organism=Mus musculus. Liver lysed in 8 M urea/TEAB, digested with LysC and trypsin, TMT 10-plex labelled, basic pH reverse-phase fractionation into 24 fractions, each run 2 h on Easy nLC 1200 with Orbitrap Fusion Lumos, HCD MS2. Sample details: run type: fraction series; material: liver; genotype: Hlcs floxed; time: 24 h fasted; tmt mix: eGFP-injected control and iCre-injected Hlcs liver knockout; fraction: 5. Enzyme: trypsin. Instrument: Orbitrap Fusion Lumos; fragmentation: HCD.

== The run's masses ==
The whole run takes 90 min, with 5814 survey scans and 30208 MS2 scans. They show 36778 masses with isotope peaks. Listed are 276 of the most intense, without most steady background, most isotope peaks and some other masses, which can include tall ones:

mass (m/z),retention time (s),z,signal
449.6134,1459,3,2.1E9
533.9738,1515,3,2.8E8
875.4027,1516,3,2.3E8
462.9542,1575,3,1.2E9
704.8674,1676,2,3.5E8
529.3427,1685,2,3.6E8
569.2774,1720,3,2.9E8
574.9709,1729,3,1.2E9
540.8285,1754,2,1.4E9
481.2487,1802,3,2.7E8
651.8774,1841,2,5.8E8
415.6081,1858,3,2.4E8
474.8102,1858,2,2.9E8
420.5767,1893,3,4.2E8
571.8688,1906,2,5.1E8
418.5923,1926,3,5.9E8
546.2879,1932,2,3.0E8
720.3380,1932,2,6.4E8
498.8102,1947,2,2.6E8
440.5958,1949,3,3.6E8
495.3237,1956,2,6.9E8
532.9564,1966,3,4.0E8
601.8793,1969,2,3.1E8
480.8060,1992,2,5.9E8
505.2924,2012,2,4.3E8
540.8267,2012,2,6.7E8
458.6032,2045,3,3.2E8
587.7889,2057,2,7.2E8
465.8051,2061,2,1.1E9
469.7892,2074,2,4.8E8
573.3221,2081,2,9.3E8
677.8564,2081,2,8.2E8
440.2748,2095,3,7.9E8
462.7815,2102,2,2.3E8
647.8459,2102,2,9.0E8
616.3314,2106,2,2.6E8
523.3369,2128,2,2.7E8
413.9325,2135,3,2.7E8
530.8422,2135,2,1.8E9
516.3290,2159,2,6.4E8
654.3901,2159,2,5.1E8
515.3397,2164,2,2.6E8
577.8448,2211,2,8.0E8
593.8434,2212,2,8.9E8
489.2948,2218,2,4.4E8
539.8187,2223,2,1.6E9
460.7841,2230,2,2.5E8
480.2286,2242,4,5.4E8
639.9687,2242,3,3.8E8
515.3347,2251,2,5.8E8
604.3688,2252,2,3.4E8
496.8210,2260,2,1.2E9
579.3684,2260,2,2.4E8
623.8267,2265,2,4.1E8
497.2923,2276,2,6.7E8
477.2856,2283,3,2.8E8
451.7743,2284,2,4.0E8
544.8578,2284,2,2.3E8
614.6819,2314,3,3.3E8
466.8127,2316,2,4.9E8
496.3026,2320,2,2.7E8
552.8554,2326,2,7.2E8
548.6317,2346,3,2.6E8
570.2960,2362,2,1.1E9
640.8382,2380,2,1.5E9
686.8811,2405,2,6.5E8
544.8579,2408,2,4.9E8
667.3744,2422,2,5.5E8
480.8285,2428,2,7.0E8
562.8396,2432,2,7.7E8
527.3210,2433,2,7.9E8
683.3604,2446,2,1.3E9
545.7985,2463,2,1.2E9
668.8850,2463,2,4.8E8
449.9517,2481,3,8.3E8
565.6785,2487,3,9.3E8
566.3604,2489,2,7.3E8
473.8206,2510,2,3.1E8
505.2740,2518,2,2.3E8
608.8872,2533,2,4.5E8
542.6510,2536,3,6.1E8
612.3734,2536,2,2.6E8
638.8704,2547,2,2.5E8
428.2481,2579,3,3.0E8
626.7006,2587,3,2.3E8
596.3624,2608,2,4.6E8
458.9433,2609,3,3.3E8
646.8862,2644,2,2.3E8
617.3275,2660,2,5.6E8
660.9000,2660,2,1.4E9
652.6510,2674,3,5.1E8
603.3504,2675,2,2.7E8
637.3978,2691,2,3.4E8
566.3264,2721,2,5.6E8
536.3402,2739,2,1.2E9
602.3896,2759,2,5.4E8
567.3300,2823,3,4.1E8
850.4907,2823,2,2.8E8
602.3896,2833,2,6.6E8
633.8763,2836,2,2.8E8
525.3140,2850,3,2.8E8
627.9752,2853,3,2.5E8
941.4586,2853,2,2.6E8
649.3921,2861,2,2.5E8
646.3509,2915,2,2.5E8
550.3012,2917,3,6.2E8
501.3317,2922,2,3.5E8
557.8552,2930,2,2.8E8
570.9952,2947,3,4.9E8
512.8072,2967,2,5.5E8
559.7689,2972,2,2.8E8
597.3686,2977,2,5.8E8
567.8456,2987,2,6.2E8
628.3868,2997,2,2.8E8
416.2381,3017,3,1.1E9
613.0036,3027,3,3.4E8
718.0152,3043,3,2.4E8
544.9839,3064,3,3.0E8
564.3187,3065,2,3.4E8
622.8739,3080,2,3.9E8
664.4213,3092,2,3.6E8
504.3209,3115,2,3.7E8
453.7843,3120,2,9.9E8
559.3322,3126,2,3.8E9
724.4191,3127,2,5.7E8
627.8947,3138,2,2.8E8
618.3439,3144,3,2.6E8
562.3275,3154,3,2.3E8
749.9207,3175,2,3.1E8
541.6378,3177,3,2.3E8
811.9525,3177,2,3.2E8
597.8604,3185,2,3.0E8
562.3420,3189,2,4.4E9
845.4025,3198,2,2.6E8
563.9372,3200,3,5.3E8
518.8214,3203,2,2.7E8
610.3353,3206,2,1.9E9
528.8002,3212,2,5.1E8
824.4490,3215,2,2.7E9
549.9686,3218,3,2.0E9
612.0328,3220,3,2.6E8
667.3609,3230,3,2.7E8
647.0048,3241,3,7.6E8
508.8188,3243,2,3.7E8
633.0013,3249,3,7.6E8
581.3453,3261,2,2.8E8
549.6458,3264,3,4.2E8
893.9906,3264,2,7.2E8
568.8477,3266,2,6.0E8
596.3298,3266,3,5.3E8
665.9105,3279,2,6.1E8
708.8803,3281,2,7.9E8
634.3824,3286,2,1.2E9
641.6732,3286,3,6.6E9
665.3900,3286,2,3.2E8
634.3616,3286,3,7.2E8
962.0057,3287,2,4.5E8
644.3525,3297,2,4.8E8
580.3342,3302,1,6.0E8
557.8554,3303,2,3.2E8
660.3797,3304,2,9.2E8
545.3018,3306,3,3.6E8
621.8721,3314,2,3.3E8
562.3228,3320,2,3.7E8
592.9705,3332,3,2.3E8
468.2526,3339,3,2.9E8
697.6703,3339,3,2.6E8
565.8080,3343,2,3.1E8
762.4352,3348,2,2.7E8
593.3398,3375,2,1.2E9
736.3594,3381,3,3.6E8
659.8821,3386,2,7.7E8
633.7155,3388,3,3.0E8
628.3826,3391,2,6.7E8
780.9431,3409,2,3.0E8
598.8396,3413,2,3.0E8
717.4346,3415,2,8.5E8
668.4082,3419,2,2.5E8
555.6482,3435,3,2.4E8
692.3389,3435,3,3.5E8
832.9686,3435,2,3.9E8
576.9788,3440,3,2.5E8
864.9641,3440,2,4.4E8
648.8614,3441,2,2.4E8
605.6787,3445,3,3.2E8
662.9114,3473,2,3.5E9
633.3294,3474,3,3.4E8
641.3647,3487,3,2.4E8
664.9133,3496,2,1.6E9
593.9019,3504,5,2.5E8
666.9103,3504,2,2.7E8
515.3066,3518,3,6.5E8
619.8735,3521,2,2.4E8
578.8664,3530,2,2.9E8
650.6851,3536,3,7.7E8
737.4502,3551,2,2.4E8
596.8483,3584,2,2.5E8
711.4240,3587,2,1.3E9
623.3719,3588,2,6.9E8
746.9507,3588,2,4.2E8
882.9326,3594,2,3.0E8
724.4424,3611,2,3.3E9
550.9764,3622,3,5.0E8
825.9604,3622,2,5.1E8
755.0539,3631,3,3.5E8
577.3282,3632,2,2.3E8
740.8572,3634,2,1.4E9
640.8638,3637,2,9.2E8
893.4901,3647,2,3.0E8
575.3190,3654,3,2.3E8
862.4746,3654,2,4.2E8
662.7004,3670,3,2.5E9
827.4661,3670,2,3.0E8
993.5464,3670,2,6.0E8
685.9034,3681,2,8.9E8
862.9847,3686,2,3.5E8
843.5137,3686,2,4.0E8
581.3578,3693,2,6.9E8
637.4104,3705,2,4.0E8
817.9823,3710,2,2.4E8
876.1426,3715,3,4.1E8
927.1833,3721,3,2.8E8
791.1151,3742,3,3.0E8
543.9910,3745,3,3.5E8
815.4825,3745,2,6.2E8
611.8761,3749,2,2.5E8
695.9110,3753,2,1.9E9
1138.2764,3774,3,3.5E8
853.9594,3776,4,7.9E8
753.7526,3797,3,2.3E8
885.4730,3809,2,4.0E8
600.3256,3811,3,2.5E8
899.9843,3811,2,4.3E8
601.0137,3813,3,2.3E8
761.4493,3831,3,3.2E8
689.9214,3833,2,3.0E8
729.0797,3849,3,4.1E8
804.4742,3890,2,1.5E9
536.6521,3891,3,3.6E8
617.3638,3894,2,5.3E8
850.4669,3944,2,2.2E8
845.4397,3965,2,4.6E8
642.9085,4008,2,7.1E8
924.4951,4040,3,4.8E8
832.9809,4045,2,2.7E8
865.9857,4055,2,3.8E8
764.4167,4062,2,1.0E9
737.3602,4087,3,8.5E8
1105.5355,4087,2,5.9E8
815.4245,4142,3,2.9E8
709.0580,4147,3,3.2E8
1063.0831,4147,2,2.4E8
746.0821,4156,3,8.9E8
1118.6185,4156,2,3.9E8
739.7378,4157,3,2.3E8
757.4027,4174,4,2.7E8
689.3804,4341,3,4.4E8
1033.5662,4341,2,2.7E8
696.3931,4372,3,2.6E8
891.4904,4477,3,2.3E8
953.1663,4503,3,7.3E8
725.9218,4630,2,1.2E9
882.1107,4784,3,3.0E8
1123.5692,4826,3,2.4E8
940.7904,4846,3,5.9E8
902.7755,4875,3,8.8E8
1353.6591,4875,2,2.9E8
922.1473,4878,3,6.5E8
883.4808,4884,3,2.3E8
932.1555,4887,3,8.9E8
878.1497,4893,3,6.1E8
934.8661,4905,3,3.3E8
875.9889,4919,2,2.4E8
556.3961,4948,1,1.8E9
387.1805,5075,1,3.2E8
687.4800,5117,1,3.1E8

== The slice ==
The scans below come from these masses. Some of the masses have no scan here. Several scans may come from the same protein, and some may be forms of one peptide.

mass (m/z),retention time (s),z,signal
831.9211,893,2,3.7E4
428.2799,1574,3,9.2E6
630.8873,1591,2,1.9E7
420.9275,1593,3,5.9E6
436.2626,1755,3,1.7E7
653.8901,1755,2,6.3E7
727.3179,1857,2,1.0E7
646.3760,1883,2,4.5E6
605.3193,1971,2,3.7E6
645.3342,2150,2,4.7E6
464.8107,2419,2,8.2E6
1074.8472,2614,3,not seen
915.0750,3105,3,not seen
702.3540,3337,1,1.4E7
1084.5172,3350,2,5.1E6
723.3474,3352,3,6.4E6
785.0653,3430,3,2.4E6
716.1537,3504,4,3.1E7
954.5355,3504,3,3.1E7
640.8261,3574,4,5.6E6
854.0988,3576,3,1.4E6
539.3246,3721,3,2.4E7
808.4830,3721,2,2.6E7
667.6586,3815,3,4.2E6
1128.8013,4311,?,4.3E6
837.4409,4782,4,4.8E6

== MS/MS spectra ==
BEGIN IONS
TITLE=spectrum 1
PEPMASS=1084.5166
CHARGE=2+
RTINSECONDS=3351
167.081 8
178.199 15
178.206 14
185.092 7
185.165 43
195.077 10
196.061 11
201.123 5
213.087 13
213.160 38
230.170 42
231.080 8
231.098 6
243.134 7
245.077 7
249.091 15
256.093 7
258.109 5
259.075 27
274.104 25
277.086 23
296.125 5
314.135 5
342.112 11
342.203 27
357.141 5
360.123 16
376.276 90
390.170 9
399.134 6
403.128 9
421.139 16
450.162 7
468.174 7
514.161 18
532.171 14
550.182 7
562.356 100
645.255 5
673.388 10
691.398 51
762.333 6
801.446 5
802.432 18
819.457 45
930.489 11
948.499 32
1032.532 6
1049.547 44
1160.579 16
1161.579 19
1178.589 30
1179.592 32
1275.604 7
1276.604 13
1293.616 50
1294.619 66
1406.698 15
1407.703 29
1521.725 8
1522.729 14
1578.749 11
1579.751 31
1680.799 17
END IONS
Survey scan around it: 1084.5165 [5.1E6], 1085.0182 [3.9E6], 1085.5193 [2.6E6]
Best match: VLEM(+15.99)TGDIDETEQEWK(+229.16) 99%
From: Cholinesterase (Bche, Q03311)
Labelled peaks: [(185.17, "a(2)"), (213.09, "internal-ET-H2O"), (213.16, "b(2)"), (230.17, "tag ion"), (231.08, "internal-M(+15.99)T-H2O"), (231.10, "internal-ET"), (243.13, "internal-LE"), (245.08, "internal-DE"), (249.09, "internal-M(+15.99)T"), (256.09, "internal-TGD-H2O"), (258.11, "internal-EQ"), (259.08, "internal-EM(+15.99)-H2O"), (274.10, "internal-TGD"), (277.09, "internal-EM(+15.99)"), (342.20, "b(3)"), (376.28, "y(1)"), (390.17, "internal-LEM(+15.99)"), (421.14, "internal-M(+15.99)TGD"), (562.36, "y(2)"), (673.39, "y(3)-H2O"), (691.40, "y(3)"), (762.33, "b(7)"), (801.45, "y(4)-H2O"), (802.43, "y(4)-NH3"), (819.46, "y(4)"), (930.49, "y(5)-H2O"), (948.50, "y(5)"), (1049.55, "y(6)"), (1160.58, "y(7)-H2O"), (1161.58, "y(7)-H2O iso1"), (1178.59, "y(7)"), (1179.59, "y(7) iso1"), (1275.60, "y(8)-H2O"), (1293.62, "y(8)"), (1294.62, "y(8) iso1"), (1406.70, "y(9)"), (1521.73, "y(10)"), (1522.73, "y(10) iso1"), (1578.75, "y(11)")]

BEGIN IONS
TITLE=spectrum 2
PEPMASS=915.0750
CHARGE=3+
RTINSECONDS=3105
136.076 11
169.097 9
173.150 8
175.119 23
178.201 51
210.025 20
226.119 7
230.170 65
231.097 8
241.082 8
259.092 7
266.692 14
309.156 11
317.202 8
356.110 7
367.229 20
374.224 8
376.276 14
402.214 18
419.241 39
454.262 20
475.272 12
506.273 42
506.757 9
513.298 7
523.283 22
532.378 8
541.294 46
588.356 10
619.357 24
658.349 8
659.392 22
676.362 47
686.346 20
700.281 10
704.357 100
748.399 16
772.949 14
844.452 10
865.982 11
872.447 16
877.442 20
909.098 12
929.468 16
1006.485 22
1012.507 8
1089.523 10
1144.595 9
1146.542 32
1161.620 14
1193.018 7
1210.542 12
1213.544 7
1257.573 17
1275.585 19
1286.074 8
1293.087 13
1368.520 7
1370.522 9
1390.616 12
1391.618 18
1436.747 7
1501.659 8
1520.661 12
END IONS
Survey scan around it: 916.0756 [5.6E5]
Best match: (+229.16)-HSSYPAGTEEDEGM(+15.99)EEELSPFR selected as M+1 99%
From: Bcl2-associated agonist of cell death (Bad, Q61337)
Labelled peaks: [(136.08, "immonium Y"), (169.10, "internal-PA"), (175.12, "y(1)"), (226.12, "internal-PAG"), (230.17, "tag ion"), (231.10, "internal-TE"), (241.08, "internal-EE-H2O"), (259.09, "internal-EE"), (367.23, "b(1)"), (402.21, "y(3)-NH3"), (419.24, "y(3)"), (454.26, "b(2)"), (506.27, "y(4)"), (506.76, "b(8)-H2O++"), (513.30, "a(3)"), (523.28, "b(3)-H2O"), (541.29, "b(3)"), (619.36, "y(5)"), (676.36, "a(4)"), (686.35, "b(4)-H2O"), (704.36, "b(4)"), (748.40, "y(6)"), (844.45, "a(6)"), (872.45, "b(6)"), (877.44, "y(7)"), (929.47, "b(7)"), (1006.49, "y(8)"), (1012.51, "b(8)-H2O"), (1089.52, "y(9)-CH4SO"), (1146.54, "y(10)-CH4SO"), (1210.54, "y(10)"), (1275.59, "y(11)-CH4SO"), (1390.62, "y(12)-CH4SO"), (1391.62, "y(12)-CH4SO iso1")]

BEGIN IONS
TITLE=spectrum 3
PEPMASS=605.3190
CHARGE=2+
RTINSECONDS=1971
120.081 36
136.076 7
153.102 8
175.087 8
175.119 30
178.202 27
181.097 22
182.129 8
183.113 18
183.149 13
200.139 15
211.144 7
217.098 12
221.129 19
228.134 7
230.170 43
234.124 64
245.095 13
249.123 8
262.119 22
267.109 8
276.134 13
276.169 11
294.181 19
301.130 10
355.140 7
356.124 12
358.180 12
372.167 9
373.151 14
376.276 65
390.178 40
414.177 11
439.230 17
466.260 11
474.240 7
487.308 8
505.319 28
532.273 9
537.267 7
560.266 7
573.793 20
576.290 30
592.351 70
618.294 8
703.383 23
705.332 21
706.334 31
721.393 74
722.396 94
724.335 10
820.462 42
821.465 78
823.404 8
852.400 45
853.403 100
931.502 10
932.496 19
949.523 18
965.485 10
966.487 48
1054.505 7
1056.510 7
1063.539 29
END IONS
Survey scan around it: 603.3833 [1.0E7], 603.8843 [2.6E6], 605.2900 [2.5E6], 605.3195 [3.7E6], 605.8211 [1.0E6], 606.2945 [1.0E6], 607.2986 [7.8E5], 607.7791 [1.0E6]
Best match: NFQVESEK(+229.16) 99%
From: Guanylate-binding protein 3 (Gbp3, Q61107)
Labelled peaks: [(120.08, "immonium F"), (230.17, "tag ion"), (234.12, "a(2)"), (245.10, "b(2)-NH3"), (262.12, "b(2)"), (372.17, "b(3)-H2O"), (373.15, "b(3)-NH3"), (376.28, "y(1)"), (390.18, "b(3)"), (487.31, "y(2)-H2O"), (505.32, "y(2)"), (592.35, "y(3)"), (618.29, "b(5)"), (703.38, "y(4)-H2O"), (721.39, "y(4)"), (820.46, "y(5)"), (931.50, "y(6)-NH3")]

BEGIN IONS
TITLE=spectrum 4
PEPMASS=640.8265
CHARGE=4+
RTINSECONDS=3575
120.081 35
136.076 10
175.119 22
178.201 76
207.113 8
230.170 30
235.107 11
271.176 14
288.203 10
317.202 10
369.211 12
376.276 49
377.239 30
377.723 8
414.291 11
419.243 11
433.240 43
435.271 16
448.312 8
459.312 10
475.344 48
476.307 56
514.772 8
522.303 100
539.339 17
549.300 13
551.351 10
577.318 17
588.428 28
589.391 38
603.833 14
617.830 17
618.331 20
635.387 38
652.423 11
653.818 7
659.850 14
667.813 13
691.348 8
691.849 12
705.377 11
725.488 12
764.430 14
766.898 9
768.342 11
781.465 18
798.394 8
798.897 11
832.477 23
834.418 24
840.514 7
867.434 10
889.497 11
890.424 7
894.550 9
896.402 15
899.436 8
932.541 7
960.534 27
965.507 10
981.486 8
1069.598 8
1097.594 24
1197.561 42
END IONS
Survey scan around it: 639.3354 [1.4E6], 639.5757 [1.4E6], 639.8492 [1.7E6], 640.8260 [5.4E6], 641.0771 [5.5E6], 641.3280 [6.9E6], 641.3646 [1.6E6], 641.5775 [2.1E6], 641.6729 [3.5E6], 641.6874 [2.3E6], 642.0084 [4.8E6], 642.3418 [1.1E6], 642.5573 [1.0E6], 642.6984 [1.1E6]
Best match: (+229.16)-FVLQDGAHHM(+15.99)VDSNEISFIR 99%
From: Elongation factor G, mitochondrial (Gfm1, Q8K0D5)
Labelled peaks: [(120.08, "immonium F"), (175.12, "y(1)"), (207.11, "internal-SF-CO"), (230.17, "tag ion"), (235.11, "internal-SF"), (271.18, "y(2)-NH3"), (288.20, "y(2)"), (377.24, "b(1)"), (435.27, "y(3)"), (448.31, "a(2)"), (476.31, "b(2)"), (522.30, "y(4)"), (549.30, "b(8)++"), (589.39, "b(3)"), (617.83, "b(9)++"), (618.33, "b(9)++ iso1"), (635.39, "y(5)"), (691.35, "b(10)++"), (691.85, "b(10)++ iso1"), (764.43, "y(6)"), (798.39, "b(12)++"), (798.90, "b(12)++ iso1"), (832.48, "b(5)"), (889.50, "b(6)"), (890.42, "b(14)-NH3++"), (932.54, "a(7)"), (960.53, "b(7)"), (965.51, "y(8)"), (1069.60, "a(8)"), (1097.59, "b(8)")]
Apparently also in the isolation window: (+229.16)-SPYQEFTDHLVK(+229.16), charge 3, m/z 641.35; its peaks: y(1) 376.28, y(2) 475.34, b(3) 577.32, y(3) 588.43, b(4) 705.38, y(4) 725.49, b(5) 834.42, y(5) 840.51, b(6) 981.49, b(8) 1197.56

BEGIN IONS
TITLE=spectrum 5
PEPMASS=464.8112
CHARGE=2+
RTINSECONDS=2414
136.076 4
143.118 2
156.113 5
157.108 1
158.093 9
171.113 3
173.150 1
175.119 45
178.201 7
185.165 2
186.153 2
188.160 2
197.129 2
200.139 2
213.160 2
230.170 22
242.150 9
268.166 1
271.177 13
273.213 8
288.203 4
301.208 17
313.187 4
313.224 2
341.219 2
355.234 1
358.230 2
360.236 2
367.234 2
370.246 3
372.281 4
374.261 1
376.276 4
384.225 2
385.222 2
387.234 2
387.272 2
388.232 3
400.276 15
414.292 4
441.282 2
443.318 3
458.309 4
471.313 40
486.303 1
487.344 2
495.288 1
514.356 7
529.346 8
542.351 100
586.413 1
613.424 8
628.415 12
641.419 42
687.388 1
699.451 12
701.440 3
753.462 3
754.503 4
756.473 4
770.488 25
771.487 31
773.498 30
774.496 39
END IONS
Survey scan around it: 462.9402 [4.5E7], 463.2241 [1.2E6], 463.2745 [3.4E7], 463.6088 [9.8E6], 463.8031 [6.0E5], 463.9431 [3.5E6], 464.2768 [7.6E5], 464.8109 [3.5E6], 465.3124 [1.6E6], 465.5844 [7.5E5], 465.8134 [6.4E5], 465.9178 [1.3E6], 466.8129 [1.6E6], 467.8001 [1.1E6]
Best match: (+229.16)-AAVAVLR 45%; alternatively (+229.16)-AVAAVLR 25%; alternatively another sequence or form 30%
The peaks leave doubt about the order of one residue pair.
From: CCN family member 4 (Ccn4, O54775) (or a close relative), if the peptide is right
Labelled peaks (top candidate): [(143.12, "internal-AV-CO"), (157.11, "y(1)-H2O"), (158.09, "y(1)-NH3"), (171.11, "internal-AV"), (175.12, "y(1)"), (185.17, "internal-VL-CO"), (213.16, "internal-VL"), (230.17, "tag ion"), (242.15, "internal-AVA"), (271.18, "y(2)-NH3"), (273.21, "a(1)"), (288.20, "y(2)"), (301.21, "b(1)"), (341.22, "internal-AVAV"), (370.25, "y(3)-NH3"), (387.27, "y(3)"), (441.28, "y(4)-NH3"), (443.32, "a(3)"), (458.31, "y(4)"), (471.31, "b(3)"), (514.36, "a(4)"), (542.35, "b(4)"), (613.42, "a(5)"), (628.42, "y(6)"), (641.42, "b(5)"), (754.50, "b(6)")]

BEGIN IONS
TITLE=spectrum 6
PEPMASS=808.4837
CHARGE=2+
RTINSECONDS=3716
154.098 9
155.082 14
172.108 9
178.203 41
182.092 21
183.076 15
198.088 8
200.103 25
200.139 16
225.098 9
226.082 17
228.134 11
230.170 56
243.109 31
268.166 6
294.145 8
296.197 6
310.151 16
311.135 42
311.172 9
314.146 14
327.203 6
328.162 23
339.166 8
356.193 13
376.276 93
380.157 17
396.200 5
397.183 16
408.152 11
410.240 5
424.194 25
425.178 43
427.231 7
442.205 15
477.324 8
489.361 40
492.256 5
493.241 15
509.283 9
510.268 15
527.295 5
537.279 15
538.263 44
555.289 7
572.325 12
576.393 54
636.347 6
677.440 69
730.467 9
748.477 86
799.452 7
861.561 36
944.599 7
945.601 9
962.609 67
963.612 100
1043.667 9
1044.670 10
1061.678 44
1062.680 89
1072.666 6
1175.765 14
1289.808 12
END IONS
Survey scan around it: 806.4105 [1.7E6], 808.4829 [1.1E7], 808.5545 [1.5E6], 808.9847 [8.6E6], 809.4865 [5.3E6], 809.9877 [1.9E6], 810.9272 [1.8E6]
Best match: QAQNIVTLATSIK(+229.16) 99%
From: Citramalyl-CoA lyase, mitochondrial (Clybl, Q8R4N0)
Labelled peaks: [(172.11, "a(2)"), (182.09, "b(2)-H2O"), (183.08, "b(2)-NH3"), (200.10, "b(2)"), (200.14, "internal-NI-CO"), (228.13, "internal-NI"), (230.17, "tag ion"), (243.11, "internal-QN"), (310.15, "b(3)-H2O"), (311.14, "b(3)-NH3"), (314.15, "internal-AQN"), (327.20, "internal-NIV"), (328.16, "b(3)"), (356.19, "internal-QNI"), (376.28, "y(1)"), (424.19, "b(4)-H2O"), (425.18, "b(4)-NH3"), (427.23, "internal-AQNI"), (442.21, "b(4)"), (489.36, "y(2)"), (527.30, "a(5)"), (537.28, "b(5)-H2O"), (538.26, "b(5)-NH3"), (555.29, "b(5)"), (576.39, "y(3)"), (636.35, "b(6)-H2O"), (677.44, "y(4)"), (730.47, "y(5)-H2O"), (748.48, "y(5)"), (861.56, "y(6)"), (944.60, "y(7)-H2O"), (962.61, "y(7)"), (1043.67, "y(8)-H2O"), (1044.67, "y(8)-H2O iso1"), (1061.68, "y(8)")]

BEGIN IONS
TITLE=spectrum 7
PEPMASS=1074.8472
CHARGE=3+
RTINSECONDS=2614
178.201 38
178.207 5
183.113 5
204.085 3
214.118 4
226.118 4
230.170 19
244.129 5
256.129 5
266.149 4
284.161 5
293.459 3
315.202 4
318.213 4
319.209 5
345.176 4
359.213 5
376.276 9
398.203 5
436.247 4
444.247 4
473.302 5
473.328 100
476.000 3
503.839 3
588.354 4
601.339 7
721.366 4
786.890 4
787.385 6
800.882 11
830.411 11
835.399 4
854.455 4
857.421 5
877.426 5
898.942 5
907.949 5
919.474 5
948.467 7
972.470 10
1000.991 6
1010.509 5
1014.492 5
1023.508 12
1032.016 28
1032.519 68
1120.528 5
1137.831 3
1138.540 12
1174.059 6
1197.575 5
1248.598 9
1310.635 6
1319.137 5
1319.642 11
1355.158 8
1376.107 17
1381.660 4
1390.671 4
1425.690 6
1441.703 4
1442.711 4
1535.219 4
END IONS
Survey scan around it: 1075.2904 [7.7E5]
Best match: (+229.16)-ELENRPQENTC(+57.02)ITETTEAC(+57.02)EDPK(+229.16) 99%
From: DnaJ homolog subfamily C member 21 (Dnajc21, E9Q8D0)
Labelled peaks: [(230.17, "tag ion"), (359.21, "b(1)"), (376.28, "y(1)"), (436.25, "b(5)++"), (473.33, "y(2)"), (588.35, "y(3)"), (601.34, "b(3)"), (800.88, "b(11)++"), (854.46, "b(5)-NH3"), (857.42, "b(12)++"), (877.43, "y(5)"), (898.94, "b(13)-H2O++"), (907.95, "b(13)++"), (948.47, "y(6)"), (972.47, "b(14)++")]

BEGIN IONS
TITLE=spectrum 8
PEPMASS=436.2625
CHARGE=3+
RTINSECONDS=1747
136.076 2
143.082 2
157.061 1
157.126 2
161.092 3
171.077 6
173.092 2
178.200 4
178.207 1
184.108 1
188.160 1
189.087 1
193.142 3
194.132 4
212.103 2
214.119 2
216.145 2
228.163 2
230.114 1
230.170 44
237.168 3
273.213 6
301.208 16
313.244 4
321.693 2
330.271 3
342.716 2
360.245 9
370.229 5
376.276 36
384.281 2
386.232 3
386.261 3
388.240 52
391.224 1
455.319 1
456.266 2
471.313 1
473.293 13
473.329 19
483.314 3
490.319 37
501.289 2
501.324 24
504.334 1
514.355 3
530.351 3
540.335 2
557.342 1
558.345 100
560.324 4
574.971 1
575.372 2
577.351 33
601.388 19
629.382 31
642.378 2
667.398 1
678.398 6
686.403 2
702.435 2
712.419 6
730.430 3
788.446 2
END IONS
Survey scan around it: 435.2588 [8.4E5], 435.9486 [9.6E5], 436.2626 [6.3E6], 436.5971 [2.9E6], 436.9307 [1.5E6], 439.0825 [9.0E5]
Best match: (+229.16)-ASIGATSNK(+229.16) 99%
From: Citramalyl-CoA lyase, mitochondrial (Clybl, Q8R4N0)
Labelled peaks: [(161.09, "internal-TS-CO"), (171.08, "internal-TS-H2O"), (173.09, "internal-AT"), (189.09, "internal-TS"), (212.10, "internal-GAT-H2O"), (230.11, "internal-GAT"), (230.17, "tag ion"), (273.21, "a(1)"), (301.21, "b(1)"), (360.25, "a(2)"), (370.23, "b(2)-H2O"), (376.28, "y(1)"), (388.24, "b(2)"), (473.29, "y(2)-NH3"), (473.33, "a(3)"), (483.31, "b(3)-H2O"), (490.32, "y(2)"), (501.32, "b(3)"), (530.35, "a(4)"), (540.34, "b(4)-H2O"), (558.35, "b(4)"), (560.32, "y(3)-NH3"), (577.35, "y(3)"), (601.39, "a(5)"), (629.38, "b(5)"), (678.40, "y(4)"), (702.44, "a(6)"), (712.42, "b(6)-H2O"), (730.43, "b(6)"), (788.45, "y(6)-H2O")]

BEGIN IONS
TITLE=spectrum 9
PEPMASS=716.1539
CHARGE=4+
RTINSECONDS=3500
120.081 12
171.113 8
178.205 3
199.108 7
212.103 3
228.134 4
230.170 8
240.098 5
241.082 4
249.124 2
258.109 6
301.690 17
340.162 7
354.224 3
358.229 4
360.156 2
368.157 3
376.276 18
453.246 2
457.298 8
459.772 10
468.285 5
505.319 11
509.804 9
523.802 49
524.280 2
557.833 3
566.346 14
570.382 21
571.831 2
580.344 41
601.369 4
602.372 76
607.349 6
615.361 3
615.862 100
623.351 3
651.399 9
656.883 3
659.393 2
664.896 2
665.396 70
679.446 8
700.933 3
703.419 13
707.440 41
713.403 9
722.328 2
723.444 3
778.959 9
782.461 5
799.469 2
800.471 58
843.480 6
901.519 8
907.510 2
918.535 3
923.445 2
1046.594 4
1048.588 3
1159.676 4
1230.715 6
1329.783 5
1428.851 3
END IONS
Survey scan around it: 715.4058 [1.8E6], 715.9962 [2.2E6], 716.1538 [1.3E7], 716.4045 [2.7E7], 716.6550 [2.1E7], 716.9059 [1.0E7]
Best match: (+229.16)-QVIHPNQIAVVQEQFTPTPEK(+229.16) 99%
From: Citramalyl-CoA lyase, mitochondrial (Clybl, Q8R4N0)
Labelled peaks: [(120.08, "immonium F"), (171.11, "internal-AV"), (199.11, "internal-TP"), (212.10, "internal-PN"), (228.13, "internal-VQ"), (230.17, "tag ion"), (240.10, "internal-QE-H2O"), (249.12, "internal-FT"), (258.11, "internal-QE"), (301.69, "y(3)++"), (340.16, "internal-PNQ"), (354.22, "b(4)++"), (358.23, "b(1)"), (376.28, "y(1)"), (453.25, "internal-PNQI"), (457.30, "b(2)"), (459.77, "b(6)++"), (505.32, "y(2)"), (523.80, "b(7)++"), (524.28, "internal-PNQIA"), (570.38, "b(3)"), (571.83, "b(8)-NH3++"), (580.34, "b(8)++"), (602.37, "y(3)"), (607.35, "b(9)-NH3++"), (615.86, "b(9)++"), (623.35, "internal-PNQIAV"), (656.88, "b(10)-NH3++"), (665.40, "b(10)++"), (679.45, "a(4)"), (703.42, "y(4)"), (707.44, "b(4)"), (778.96, "b(12)++"), (782.46, "y(5)-H2O"), (800.47, "y(5)"), (843.48, "b(13)++"), (901.52, "y(6)"), (907.51, "b(14)++"), (918.54, "b(6)"), (1046.59, "b(7)"), (1048.59, "y(7)"), (1159.68, "b(8)"), (1230.72, "b(9)"), (1329.78, "b(10)"), (1428.85, "b(11)")]

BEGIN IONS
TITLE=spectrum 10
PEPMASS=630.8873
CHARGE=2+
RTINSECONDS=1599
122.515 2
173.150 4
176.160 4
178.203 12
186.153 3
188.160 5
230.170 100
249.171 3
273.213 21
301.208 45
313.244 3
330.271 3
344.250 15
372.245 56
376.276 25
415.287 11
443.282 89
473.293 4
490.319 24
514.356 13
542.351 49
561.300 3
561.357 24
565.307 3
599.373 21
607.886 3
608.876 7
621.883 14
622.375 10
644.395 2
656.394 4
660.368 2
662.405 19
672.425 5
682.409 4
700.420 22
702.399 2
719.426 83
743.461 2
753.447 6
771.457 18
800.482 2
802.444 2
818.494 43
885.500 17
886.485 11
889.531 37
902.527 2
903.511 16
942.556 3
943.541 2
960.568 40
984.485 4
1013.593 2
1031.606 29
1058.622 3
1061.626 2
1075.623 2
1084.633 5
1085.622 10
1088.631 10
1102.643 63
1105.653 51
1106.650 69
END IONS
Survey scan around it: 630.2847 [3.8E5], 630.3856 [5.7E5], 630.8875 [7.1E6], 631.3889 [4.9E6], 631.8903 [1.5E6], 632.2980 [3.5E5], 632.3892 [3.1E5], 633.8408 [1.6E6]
Best match: (+229.16)-AAAVGTANK(+229.16) 99%
From: Vinculin (Vcl, Q64727)
Labelled peaks: [(230.17, "tag ion"), (273.21, "a(1)"), (301.21, "b(1)"), (344.25, "a(2)"), (372.25, "b(2)"), (376.28, "y(1)"), (415.29, "a(3)"), (443.28, "b(3)"), (473.29, "y(2)-NH3"), (490.32, "y(2)"), (514.36, "a(4)"), (542.35, "b(4)"), (561.36, "y(3)"), (599.37, "b(5)"), (621.88, "prec-H2O++"), (622.38, "prec-NH3++"), (644.40, "y(4)-H2O"), (662.41, "y(4)"), (672.43, "a(6)"), (682.41, "b(6)-H2O"), (700.42, "b(6)"), (702.40, "y(5)-NH3"), (719.43, "y(5)"), (743.46, "a(7)"), (753.45, "b(7)-H2O"), (771.46, "b(7)"), (800.48, "y(6)-H2O"), (818.49, "y(6)"), (885.50, "b(8)"), (889.53, "y(7)"), (942.56, "y(8)-H2O"), (943.54, "y(8)-NH3"), (960.57, "y(8)")]

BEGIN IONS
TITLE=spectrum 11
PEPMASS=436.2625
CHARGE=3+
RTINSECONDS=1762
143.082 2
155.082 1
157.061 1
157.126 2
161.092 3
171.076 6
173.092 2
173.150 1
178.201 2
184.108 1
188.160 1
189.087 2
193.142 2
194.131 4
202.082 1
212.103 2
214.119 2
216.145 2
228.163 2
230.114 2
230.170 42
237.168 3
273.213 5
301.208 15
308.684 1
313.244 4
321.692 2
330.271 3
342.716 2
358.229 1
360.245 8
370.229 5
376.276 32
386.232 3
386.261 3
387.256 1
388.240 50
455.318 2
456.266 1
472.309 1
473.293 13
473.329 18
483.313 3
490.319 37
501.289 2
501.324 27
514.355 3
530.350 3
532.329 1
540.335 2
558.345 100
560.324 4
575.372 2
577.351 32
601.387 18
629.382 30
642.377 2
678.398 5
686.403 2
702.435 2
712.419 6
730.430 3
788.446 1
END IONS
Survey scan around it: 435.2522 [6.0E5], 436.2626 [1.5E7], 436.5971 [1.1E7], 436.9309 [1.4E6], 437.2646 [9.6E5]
Same precursor as scan 8 and at about the same time. The peaks in common include that scan's b(3), b(4), b(5), b(6), y(1), y(2), y(3) and y(4).
Best match: (+229.16)-ASIGATSNK(+229.16) 99%
From: Citramalyl-CoA lyase, mitochondrial (Clybl, Q8R4N0)
Labelled peaks: [(155.08, "internal-AT-H2O"), (161.09, "internal-TS-CO"), (171.08, "internal-TS-H2O"), (173.09, "internal-AT"), (189.09, "internal-TS"), (202.08, "internal-SN"), (212.10, "internal-GAT-H2O"), (230.11, "internal-GAT"), (230.17, "tag ion"), (273.21, "a(1)"), (301.21, "b(1)"), (360.25, "a(2)"), (370.23, "b(2)-H2O"), (376.28, "y(1)"), (388.24, "b(2)"), (472.31, "y(2)-H2O"), (473.29, "y(2)-NH3"), (473.33, "a(3)"), (483.31, "b(3)-H2O"), (490.32, "y(2)"), (501.32, "b(3)"), (530.35, "a(4)"), (540.34, "b(4)-H2O"), (558.35, "b(4)"), (560.32, "y(3)-NH3"), (577.35, "y(3)"), (601.39, "a(5)"), (629.38, "b(5)"), (678.40, "y(4)"), (702.44, "a(6)"), (712.42, "b(6)-H2O"), (730.43, "b(6)"), (788.45, "y(6)-H2O")]

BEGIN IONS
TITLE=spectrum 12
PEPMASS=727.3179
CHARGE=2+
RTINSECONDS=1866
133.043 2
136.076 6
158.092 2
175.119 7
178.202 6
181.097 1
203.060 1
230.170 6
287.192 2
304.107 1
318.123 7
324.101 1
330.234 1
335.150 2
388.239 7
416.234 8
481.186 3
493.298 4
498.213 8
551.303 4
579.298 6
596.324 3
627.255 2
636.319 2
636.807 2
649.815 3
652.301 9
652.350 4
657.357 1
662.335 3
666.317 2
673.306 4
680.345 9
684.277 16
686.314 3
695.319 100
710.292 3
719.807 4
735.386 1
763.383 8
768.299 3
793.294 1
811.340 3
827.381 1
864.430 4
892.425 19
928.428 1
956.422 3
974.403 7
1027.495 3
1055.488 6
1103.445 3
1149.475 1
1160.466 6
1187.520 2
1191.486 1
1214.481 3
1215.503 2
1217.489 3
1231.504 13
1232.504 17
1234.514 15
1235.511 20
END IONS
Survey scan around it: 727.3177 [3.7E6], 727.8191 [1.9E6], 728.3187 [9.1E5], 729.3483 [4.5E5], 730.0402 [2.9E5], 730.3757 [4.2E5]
Best match: (+229.16)-GEYTM(+15.99)EYC(+57.02)R 99%
From: Elongation factor G, mitochondrial (Gfm1, Q8K0D5)
Labelled peaks: [(133.04, "immonium C(cam)"), (136.08, "immonium Y"), (158.09, "y(1)-NH3"), (175.12, "y(1)"), (230.17, "tag ion"), (287.19, "b(1)"), (318.12, "y(2)-NH3"), (335.15, "y(2)"), (388.24, "a(2)"), (416.23, "b(2)"), (481.19, "y(3)-NH3"), (498.21, "y(3)"), (551.30, "a(3)"), (579.30, "b(3)"), (627.26, "y(4)"), (652.35, "a(4)"), (662.34, "b(4)-H2O"), (680.35, "b(4)"), (695.32, "prec-CH4SO++"), (710.29, "y(5)-CH4SO"), (763.38, "b(5)-CH4SO"), (811.34, "y(6)-CH4SO"), (827.38, "b(5)"), (892.43, "b(6)-CH4SO"), (928.43, "a(6)"), (956.42, "b(6)"), (974.40, "y(7)-CH4SO"), (1055.49, "b(7)-CH4SO"), (1103.45, "y(8)-CH4SO")]

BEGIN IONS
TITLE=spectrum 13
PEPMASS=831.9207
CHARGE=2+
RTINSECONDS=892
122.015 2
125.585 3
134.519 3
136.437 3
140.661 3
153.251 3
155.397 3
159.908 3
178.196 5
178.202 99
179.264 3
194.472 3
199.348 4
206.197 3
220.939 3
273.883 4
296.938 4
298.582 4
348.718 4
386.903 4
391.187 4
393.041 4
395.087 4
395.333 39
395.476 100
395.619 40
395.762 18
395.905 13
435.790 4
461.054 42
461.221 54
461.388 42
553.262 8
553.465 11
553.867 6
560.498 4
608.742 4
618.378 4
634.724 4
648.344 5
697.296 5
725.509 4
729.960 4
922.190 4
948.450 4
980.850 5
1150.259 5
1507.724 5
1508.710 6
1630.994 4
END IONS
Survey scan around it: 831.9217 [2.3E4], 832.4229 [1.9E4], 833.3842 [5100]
Best match: none found

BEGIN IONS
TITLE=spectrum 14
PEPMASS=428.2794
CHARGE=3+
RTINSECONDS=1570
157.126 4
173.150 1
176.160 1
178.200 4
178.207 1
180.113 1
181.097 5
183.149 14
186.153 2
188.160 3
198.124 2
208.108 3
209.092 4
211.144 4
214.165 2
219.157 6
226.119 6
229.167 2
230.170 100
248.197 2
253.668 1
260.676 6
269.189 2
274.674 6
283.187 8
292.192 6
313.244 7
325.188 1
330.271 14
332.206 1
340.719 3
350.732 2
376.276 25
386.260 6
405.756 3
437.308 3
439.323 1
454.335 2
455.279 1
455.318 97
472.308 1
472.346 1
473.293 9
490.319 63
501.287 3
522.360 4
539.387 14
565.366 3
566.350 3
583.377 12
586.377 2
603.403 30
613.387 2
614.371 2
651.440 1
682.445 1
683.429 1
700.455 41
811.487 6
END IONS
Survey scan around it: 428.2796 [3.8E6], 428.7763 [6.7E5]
Best match: (+229.16)-KPQPLNK(+229.16) 60%; alternatively K(+229.16)PQPLNK(+229.16) 20%; alternatively another sequence or form 20%
The site of the modification is ambiguous.
From: Cholinesterase (Bche, Q03311)
Labelled peaks (top candidate): [(183.15, "internal-PL-CO"), (198.12, "internal-PQ-CO"), (211.14, "internal-PL"), (219.16, "b(2)-H2O++"), (226.12, "internal-PQ"), (230.17, "tag ion"), (283.19, "b(3)-H2O++"), (292.19, "b(3)++"), (325.19, "internal-PLN"), (330.27, "a(1)"), (332.21, "b(4)-NH3++"), (340.72, "b(4)++"), (350.73, "y(4)++"), (376.28, "y(1)"), (437.31, "b(2)-H2O"), (455.32, "b(2)"), (472.31, "y(2)-H2O"), (473.29, "y(2)-NH3"), (490.32, "y(2)"), (565.37, "b(3)-H2O"), (566.35, "b(3)-NH3"), (583.38, "b(3)"), (586.38, "y(3)-NH3"), (603.40, "y(3)"), (682.45, "y(4)-H2O"), (683.43, "y(4)-NH3"), (700.46, "y(4)"), (811.49, "y(5)-NH3")]

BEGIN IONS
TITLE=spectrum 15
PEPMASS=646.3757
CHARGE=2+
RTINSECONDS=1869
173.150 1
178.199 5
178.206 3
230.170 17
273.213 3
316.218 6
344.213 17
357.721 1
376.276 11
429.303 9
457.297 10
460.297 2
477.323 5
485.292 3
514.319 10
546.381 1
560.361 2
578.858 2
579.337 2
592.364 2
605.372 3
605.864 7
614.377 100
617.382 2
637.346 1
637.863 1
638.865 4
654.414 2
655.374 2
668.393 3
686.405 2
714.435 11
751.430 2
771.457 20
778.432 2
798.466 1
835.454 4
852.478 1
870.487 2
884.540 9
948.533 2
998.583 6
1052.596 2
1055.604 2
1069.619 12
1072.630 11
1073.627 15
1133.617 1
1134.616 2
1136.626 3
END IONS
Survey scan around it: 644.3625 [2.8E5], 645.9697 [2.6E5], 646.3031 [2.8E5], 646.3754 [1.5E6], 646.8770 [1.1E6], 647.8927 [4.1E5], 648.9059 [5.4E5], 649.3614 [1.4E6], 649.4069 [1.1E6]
Best match: (+229.16)-NLGPGM(+15.99)TK(+229.16) 99%
From: Vinculin (Vcl, Q64727)
Labelled peaks: [(230.17, "tag ion"), (316.22, "a(1)"), (344.21, "b(1)"), (376.28, "y(1)"), (429.30, "a(2)"), (457.30, "b(2)"), (460.30, "y(2)-NH3"), (477.32, "y(2)"), (514.32, "b(3)"), (560.36, "y(3)-CH4SO"), (614.38, "prec-CH4SO++"), (617.38, "y(4)-CH4SO"), (637.86, "prec-NH3++"), (668.39, "b(5)"), (714.44, "y(5)-CH4SO"), (751.43, "b(6)-CH4SO"), (771.46, "y(6)-CH4SO"), (778.43, "y(5)"), (835.45, "y(6)"), (852.48, "b(7)-CH4SO"), (884.54, "y(7)-CH4SO"), (948.53, "y(7)")]

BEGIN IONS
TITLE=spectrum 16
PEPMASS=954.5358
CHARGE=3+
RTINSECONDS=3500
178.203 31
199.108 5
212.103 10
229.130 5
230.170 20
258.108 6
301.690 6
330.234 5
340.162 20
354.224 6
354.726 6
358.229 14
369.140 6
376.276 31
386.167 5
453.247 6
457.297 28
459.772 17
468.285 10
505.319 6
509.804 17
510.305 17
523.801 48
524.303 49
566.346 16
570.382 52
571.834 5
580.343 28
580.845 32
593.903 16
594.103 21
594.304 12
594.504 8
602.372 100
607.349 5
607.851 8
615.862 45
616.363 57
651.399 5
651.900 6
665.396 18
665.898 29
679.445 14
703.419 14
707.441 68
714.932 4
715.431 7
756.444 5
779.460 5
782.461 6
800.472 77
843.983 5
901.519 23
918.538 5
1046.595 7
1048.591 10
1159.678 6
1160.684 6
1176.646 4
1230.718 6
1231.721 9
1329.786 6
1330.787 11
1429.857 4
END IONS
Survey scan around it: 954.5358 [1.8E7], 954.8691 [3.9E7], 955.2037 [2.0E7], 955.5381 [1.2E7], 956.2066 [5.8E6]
The same neutral mass as scan 9, in a different charge state and at about the same time. Shared peaks include scan 9's y(1), y(2), y(3), y(3)++, y(4), y(5), y(6) and y(7).
Best match: (+229.16)-QVIHPNQIAVVQEQFTPTPEK(+229.16) 99%
From: Citramalyl-CoA lyase, mitochondrial (Clybl, Q8R4N0)
Labelled peaks: [(199.11, "internal-TP"), (212.10, "internal-PN"), (230.17, "tag ion"), (258.11, "internal-QE"), (301.69, "y(3)++"), (330.23, "a(1)"), (340.16, "internal-PNQ"), (354.22, "b(4)++"), (358.23, "b(1)"), (376.28, "y(1)"), (386.17, "internal-QEQ"), (453.25, "internal-PNQI"), (457.30, "b(2)"), (459.77, "b(6)++"), (505.32, "y(2)"), (523.80, "b(7)++"), (524.30, "b(7)++ iso1"), (570.38, "b(3)"), (571.83, "b(8)-NH3++"), (580.34, "b(8)++"), (580.85, "b(8)++ iso1"), (602.37, "y(3)"), (607.35, "b(9)-NH3++"), (615.86, "b(9)++"), (616.36, "b(9)++ iso1"), (665.40, "b(10)++"), (665.90, "b(10)++ iso1"), (679.45, "a(4)"), (703.42, "y(4)"), (707.44, "b(4)"), (714.93, "b(11)++"), (715.43, "b(11)++ iso1"), (782.46, "y(5)-H2O"), (800.47, "y(5)"), (901.52, "y(6)"), (918.54, "b(6)"), (1046.60, "b(7)"), (1048.59, "y(7)"), (1159.68, "b(8)"), (1160.68, "b(8) iso1"), (1176.65, "y(8)"), (1230.72, "b(9)"), (1329.79, "b(10)")]

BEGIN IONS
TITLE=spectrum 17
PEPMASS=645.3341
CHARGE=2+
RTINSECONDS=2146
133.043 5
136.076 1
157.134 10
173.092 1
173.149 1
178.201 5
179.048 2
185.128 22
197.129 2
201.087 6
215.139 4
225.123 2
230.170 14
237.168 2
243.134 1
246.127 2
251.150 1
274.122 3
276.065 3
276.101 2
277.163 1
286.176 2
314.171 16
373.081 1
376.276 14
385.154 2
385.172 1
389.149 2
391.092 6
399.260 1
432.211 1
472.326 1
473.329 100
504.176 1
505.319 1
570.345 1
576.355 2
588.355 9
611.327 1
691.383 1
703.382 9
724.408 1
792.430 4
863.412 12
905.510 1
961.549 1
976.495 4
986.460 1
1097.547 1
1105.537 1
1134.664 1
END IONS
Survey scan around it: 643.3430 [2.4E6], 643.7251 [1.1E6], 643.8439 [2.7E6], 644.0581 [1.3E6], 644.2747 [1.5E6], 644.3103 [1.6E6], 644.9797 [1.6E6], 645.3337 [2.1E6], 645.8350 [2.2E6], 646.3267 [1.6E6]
Best match: IAELC(+57.02)DDPK(+229.16) 99%
From: Vinculin (Vcl, Q64727)
Labelled peaks: [(133.04, "immonium C(cam)"), (157.13, "a(2)"), (173.09, "internal-AE-CO"), (185.13, "b(2)"), (201.09, "internal-AE"), (215.14, "internal-EL-CO"), (225.12, "internal-EL-H2O"), (230.17, "tag ion"), (243.13, "internal-EL"), (246.13, "internal-LC(+57.02)-CO"), (274.12, "internal-LC(+57.02)"), (276.07, "internal-C(+57.02)D"), (286.18, "a(3)"), (314.17, "b(3)"), (376.28, "y(1)"), (389.15, "internal-LC(+57.02)D"), (391.09, "internal-C(+57.02)DD"), (432.21, "y(5)++"), (473.33, "y(2)"), (504.18, "internal-LC(+57.02)DD"), (570.35, "y(3)-H2O"), (588.36, "y(3)"), (703.38, "y(4)"), (863.41, "y(5)"), (976.50, "y(6)"), (1105.54, "y(7)")]

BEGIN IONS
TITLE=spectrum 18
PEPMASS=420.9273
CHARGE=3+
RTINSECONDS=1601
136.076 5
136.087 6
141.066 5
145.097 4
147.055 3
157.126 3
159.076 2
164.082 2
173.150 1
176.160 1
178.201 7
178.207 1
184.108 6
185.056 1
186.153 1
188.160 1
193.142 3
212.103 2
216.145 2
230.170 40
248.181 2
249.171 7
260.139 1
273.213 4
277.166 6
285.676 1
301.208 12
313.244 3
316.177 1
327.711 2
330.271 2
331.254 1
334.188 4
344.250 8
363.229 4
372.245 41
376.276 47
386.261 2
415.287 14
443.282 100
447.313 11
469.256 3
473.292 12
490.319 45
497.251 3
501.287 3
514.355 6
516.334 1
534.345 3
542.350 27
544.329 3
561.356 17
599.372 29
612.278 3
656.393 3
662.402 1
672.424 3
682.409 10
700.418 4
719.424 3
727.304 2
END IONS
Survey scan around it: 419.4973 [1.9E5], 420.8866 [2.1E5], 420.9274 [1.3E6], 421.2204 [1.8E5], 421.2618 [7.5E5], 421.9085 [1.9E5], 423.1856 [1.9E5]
Same neutral mass as scan 10, in a different charge state and at about the same time. Recurring here: that scan's b(4), b(5), b(6), y(1), y(2), y(3), y(4) and y(5).
Best match: (+229.16)-AAAVGTANK(+229.16) 99%
From: Vinculin (Vcl, Q64727)
Labelled peaks: [(141.07, "internal-GT-H2O"), (159.08, "internal-GT"), (230.17, "tag ion"), (273.21, "a(1)"), (301.21, "b(1)"), (344.25, "a(2)"), (372.25, "b(2)"), (376.28, "y(1)"), (415.29, "a(3)"), (443.28, "b(3)"), (473.29, "y(2)-NH3"), (490.32, "y(2)"), (514.36, "a(4)"), (542.35, "b(4)"), (544.33, "y(3)-NH3"), (561.36, "y(3)"), (599.37, "b(5)"), (662.40, "y(4)"), (672.42, "a(6)"), (682.41, "b(6)-H2O"), (700.42, "b(6)"), (719.42, "y(5)")]

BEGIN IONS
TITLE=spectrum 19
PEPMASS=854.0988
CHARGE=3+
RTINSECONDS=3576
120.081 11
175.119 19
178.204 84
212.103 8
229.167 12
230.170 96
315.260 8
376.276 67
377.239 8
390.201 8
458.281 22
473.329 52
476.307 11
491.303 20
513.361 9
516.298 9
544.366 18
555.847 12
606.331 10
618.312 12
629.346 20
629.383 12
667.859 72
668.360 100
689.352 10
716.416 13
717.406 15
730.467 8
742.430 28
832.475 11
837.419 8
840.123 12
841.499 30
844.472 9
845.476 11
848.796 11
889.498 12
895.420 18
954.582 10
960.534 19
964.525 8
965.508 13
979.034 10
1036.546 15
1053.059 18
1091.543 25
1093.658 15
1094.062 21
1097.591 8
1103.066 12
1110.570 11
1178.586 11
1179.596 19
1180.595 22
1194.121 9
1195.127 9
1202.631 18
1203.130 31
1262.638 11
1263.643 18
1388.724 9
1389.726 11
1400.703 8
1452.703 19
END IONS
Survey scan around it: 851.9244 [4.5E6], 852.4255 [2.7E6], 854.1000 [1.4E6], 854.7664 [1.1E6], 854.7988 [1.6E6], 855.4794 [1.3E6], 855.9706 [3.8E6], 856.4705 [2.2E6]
Same neutral mass as scan 4, at another charge and at about the same time. The peaks in common include that scan's b(1), b(2), b(5), b(6), b(7), b(8), y(1) and y(8).
Best match: (+229.16)-FVLQDGAHHM(+15.99)VDSNEISFIR 90%
From: Elongation factor G, mitochondrial (Gfm1, Q8K0D5)
Labelled peaks: [(120.08, "immonium F"), (175.12, "y(1)"), (230.17, "tag ion"), (377.24, "b(1)"), (476.31, "b(2)"), (832.48, "b(5)"), (889.50, "b(6)"), (960.53, "b(7)"), (965.51, "y(8)"), (1097.59, "b(8)"), (1179.60, "y(10)"), (1180.60, "y(10) iso1"), (1262.64, "y(11)-CH4SO")]
Apparently also in the isolation window: (+229.16)-IDGNLVIRPYTPVSSDDDK(+229.16), charge 3, m/z 854.80; its peaks: y(1) 376.28, b(2) 458.28, y(2) 491.30, y(3) 606.33, b(4) 629.35, b(5) 742.43, b(6) 841.50, y(6) 895.42, b(7) 954.58, y(8) 1091.54, y(11) 1452.70

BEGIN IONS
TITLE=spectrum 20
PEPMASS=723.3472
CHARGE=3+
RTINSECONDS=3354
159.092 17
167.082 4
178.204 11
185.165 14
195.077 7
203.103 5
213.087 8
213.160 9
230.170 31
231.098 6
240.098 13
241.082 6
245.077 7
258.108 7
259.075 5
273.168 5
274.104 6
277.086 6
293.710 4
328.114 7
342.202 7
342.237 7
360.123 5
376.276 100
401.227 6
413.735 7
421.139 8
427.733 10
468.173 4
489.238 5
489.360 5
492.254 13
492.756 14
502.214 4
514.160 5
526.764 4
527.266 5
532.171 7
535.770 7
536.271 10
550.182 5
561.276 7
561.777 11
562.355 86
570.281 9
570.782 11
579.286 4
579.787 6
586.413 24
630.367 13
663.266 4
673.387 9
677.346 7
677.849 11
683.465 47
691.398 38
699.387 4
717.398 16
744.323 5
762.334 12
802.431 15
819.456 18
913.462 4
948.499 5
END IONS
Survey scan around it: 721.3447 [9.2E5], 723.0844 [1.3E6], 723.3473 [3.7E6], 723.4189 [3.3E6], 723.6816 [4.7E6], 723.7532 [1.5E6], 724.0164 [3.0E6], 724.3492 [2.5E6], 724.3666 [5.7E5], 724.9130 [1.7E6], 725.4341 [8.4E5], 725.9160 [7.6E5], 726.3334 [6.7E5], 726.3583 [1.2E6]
The same neutral mass as scan 1, at another charge and at about the same time. The peaks in common include scan 1's b(2), b(3), b(7), y(1), y(2), y(3), y(4) and y(5).
Best match: VLEM(+15.99)TGDIDETEQEWK(+229.16) 99%
From: Cholinesterase (Bche, Q03311)
Labelled peaks: [(159.09, "immonium W"), (185.17, "a(2)"), (203.10, "internal-ET-CO"), (213.09, "internal-ET-H2O"), (213.16, "b(2)"), (230.17, "tag ion"), (231.10, "internal-ET"), (240.10, "internal-EQ-H2O"), (245.08, "internal-DE"), (258.11, "internal-EQ"), (259.08, "internal-EM(+15.99)-H2O"), (273.17, "y(2)-NH3++"), (274.10, "internal-TGD"), (277.09, "internal-EM(+15.99)"), (342.20, "b(3)"), (376.28, "y(1)"), (401.23, "y(4)-H2O++"), (421.14, "internal-M(+15.99)TGD"), (489.24, "b(4)"), (562.36, "y(2)"), (673.39, "y(3)-H2O"), (691.40, "y(3)"), (744.32, "b(7)-H2O"), (762.33, "b(7)"), (802.43, "y(4)-NH3"), (819.46, "y(4)"), (948.50, "y(5)")]

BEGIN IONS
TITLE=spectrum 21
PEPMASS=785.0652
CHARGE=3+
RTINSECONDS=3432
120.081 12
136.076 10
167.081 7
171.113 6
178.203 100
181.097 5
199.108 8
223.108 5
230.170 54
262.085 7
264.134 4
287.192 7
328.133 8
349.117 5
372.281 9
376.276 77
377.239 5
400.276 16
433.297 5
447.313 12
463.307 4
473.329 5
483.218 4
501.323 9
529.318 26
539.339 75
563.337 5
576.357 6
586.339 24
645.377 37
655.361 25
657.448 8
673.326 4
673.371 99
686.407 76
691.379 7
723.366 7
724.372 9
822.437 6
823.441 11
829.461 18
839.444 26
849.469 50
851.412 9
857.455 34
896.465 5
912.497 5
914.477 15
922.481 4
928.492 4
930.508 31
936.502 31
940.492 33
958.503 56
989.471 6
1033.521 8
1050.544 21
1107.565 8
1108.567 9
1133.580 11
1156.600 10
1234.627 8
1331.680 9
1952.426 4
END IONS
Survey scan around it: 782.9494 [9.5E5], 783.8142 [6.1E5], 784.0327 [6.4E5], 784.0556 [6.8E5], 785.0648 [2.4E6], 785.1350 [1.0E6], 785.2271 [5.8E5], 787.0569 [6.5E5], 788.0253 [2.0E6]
Best match: (+229.16)-GLEGSPSTPTM(+15.99)NSYFYK(+229.16) 99%
From: Protein VAC14 homolog (Vac14, Q80WQ2)
Labelled peaks: [(120.08, "immonium F"), (136.08, "immonium Y"), (171.11, "internal-TP-CO"), (181.10, "internal-TP-H2O"), (199.11, "internal-TP"), (230.17, "tag ion"), (262.09, "internal-M(+15.99)N"), (287.19, "b(1)"), (349.12, "internal-M(+15.99)NS"), (372.28, "a(2)"), (376.28, "y(1)"), (400.28, "b(2)"), (501.32, "a(3)"), (529.32, "b(3)"), (539.34, "y(2)"), (586.34, "b(4)"), (645.38, "a(5)"), (655.36, "b(5)-H2O"), (673.37, "b(5)"), (686.41, "y(3)"), (829.46, "a(7)"), (839.44, "b(7)-H2O"), (849.47, "y(4)"), (857.46, "b(7)"), (930.51, "a(8)"), (936.50, "y(5)"), (940.49, "b(8)-H2O"), (958.50, "b(8)"), (1033.52, "y(6)-NH3"), (1050.54, "y(6)"), (1133.58, "y(7)-CH4SO"), (1156.60, "b(10)"), (1234.63, "y(8)-CH4SO"), (1331.68, "y(9)-CH4SO")]
Apparently also in the isolation window: (+229.16)-FSVC(+57.02)VLGDQQHC(+57.02)DEAK(+229.16), charge 3, m/z 784.39; its peaks: y(2) 447.31, b(3) 563.34, y(3) 576.36, y(4) 691.38, b(4) 723.37, b(5) 822.44, y(5) 851.41, b(8) 1107.57

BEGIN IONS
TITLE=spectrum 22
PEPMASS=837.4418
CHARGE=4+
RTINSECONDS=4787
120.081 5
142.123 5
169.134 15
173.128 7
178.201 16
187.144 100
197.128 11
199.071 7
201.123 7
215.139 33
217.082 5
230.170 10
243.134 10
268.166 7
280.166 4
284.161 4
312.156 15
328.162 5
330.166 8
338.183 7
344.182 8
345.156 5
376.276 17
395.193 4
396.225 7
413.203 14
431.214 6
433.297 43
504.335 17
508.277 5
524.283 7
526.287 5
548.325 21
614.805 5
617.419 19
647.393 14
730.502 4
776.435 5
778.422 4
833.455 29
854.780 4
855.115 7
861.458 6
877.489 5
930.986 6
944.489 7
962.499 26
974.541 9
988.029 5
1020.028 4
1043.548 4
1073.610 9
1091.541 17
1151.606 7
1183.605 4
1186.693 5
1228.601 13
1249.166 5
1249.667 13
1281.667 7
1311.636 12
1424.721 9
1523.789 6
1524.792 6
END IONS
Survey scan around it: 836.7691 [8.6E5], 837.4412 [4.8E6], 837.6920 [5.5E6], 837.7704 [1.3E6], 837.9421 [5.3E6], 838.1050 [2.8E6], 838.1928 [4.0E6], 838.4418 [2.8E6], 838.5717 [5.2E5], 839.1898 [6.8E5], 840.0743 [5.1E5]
Best match: TIESILEPVAQQISHLVIM(+15.99)HEEGEVDGK(+229.16) 80%; alternatively another sequence or form 20%
From: Vinculin (Vcl, Q64727), if the peptide is right
Labelled peaks: [(173.13, "internal-SI-CO"), (187.14, "a(2)"), (197.13, "b(2)-H2O"), (199.07, "internal-ES-H2O"), (201.12, "internal-SI"), (215.14, "b(2)"), (217.08, "internal-ES"), (230.17, "tag ion"), (243.13, "internal-IE"), (268.17, "internal-PVA"), (312.16, "internal-IES-H2O"), (328.16, "internal-AQQ"), (330.17, "internal-IES"), (338.18, "internal-ISH"), (344.18, "b(3)"), (376.28, "y(1)"), (396.23, "internal-PVAQ"), (413.20, "b(4)-H2O"), (431.21, "b(4)"), (433.30, "y(2)"), (524.28, "internal-PVAQQ"), (526.29, "b(5)-H2O"), (548.33, "y(3)"), (614.81, "y(9)++"), (647.39, "y(4)"), (776.44, "y(5)"), (833.46, "y(6)"), (944.49, "y(7)-H2O"), (962.50, "y(7)"), (1091.54, "y(8)"), (1228.60, "y(9)"), (1311.64, "y(10)-CH4SO"), (1424.72, "y(11)-CH4SO"), (1523.79, "y(12)-CH4SO"), (1524.79, "y(12)-CH4SO iso1")]

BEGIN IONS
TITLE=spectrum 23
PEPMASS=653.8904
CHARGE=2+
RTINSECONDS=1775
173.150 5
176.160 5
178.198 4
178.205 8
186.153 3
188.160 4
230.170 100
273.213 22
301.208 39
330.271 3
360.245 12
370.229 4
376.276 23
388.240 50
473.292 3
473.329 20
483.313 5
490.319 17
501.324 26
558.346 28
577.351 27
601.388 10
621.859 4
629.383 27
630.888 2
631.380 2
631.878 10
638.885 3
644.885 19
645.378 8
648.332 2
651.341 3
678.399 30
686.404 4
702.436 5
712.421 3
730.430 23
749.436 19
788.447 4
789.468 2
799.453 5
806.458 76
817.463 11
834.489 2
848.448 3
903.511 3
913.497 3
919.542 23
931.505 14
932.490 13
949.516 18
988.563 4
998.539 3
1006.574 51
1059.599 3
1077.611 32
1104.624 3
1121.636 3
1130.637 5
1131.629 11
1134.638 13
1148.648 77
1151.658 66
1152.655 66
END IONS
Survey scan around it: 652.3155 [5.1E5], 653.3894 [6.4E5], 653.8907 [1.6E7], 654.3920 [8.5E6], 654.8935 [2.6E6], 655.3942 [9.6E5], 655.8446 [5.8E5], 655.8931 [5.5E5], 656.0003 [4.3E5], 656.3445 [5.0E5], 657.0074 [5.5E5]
The same neutral mass as scan 8, at another charge and at about the same time. Recurring here: that scan's b(3), b(4), b(5), b(6), y(1), y(2), y(3) and y(4).
Best match: (+229.16)-ASIGATSNK(+229.16) 99%
From: Citramalyl-CoA lyase, mitochondrial (Clybl, Q8R4N0)
Labelled peaks: [(230.17, "tag ion"), (273.21, "a(1)"), (301.21, "b(1)"), (360.25, "a(2)"), (370.23, "b(2)-H2O"), (376.28, "y(1)"), (388.24, "b(2)"), (473.29, "y(2)-NH3"), (473.33, "a(3)"), (483.31, "b(3)-H2O"), (490.32, "y(2)"), (501.32, "b(3)"), (558.35, "b(4)"), (577.35, "y(3)"), (601.39, "a(5)"), (629.38, "b(5)"), (644.89, "prec-H2O++"), (645.38, "prec-NH3++"), (678.40, "y(4)"), (702.44, "a(6)"), (712.42, "b(6)-H2O"), (730.43, "b(6)"), (749.44, "y(5)"), (788.45, "y(6)-H2O"), (789.47, "a(7)"), (799.45, "b(7)-H2O"), (806.46, "y(6)"), (817.46, "b(7)"), (903.51, "a(8)"), (913.50, "b(8)-H2O"), (919.54, "y(7)"), (931.51, "b(8)"), (988.56, "y(8)-H2O"), (1006.57, "y(8)")]

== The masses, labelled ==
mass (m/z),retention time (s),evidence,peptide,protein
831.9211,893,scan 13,unknown,-
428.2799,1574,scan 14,(+229.16)-KPQPLNK(+229.16) (site uncertain),Bche
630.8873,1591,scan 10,(+229.16)-AAAVGTANK(+229.16),Vcl
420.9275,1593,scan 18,(+229.16)-AAAVGTANK(+229.16),Vcl
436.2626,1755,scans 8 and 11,(+229.16)-ASIGATSNK(+229.16),Clybl
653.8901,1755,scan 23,(+229.16)-ASIGATSNK(+229.16),Clybl
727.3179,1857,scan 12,(+229.16)-GEYTM(+15.99)EYC(+57.02)R,Gfm1
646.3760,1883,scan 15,(+229.16)-NLGPGM(+15.99)TK(+229.16),Vcl
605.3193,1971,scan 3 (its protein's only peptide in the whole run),NFQVESEK(+229.16),Gbp3 (rests on one peptide)
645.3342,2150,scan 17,IAELC(+57.02)DDPK(+229.16),Vcl
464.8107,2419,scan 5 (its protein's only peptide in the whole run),(+229.16)-AAVAVLR (only a guess),"Ccn4 (or a close relative), if the peptide is right (rests on one peptide)"
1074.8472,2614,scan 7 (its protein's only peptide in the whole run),(+229.16)-ELENRPQENTC(+57.02)ITETTEAC(+57.02)EDPK(+229.16),Dnajc21 (rests on one peptide)
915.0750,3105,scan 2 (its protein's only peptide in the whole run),(+229.16)-HSSYPAGTEEDEGM(+15.99)EEELSPFR selected as M+1,Bad (rests on one peptide)
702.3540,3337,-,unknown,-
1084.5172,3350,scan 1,VLEM(+15.99)TGDIDETEQEWK(+229.16),Bche
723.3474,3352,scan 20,VLEM(+15.99)TGDIDETEQEWK(+229.16),Bche
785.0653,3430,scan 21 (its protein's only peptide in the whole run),(+229.16)-GLEGSPSTPTM(+15.99)NSYFYK(+229.16),Vac14 (rests on one peptide)
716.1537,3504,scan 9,(+229.16)-QVIHPNQIAVVQEQFTPTPEK(+229.16),Clybl
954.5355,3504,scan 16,(+229.16)-QVIHPNQIAVVQEQFTPTPEK(+229.16),Clybl
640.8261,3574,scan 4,(+229.16)-FVLQDGAHHM(+15.99)VDSNEISFIR,Gfm1
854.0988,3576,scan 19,(+229.16)-FVLQDGAHHM(+15.99)VDSNEISFIR,Gfm1
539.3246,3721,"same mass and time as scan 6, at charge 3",QAQNIVTLATSIK(+229.16),Clybl
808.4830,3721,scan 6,QAQNIVTLATSIK(+229.16),Clybl
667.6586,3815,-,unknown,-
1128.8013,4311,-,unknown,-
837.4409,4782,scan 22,TIESILEPVAQQISHLVIM(+15.99)HEEGEVDGK(+229.16) (uncertain),"Vcl, if the peptide is right"

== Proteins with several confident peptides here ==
- Scans 1, 14 and 20: 2 peptides of Cholinesterase (Bche, Q03311). These scans cover residues 74-80 and 558-573 of its 603 residues.
- Scans 4, 12 and 19: 2 peptides of Elongation factor G, mitochondrial (Gfm1, Q8K0D5). These scans cover residues 609-628 and 711-719 of its 751 residues.
- Scans 6, 8, 9, 11, 16 and 23: 3 peptides of Citramalyl-CoA lyase, mitochondrial (Clybl, Q8R4N0). These scans cover residues 207-215, 268-288 and 324-336 of its 338 residues.
- Scans 10, 15, 17 and 18: 3 peptides of Vinculin (Vcl, Q64727). These scans cover residues 163-170, 418-426 and 647-655 of its 1066 residues. Scan 22 may belong here too.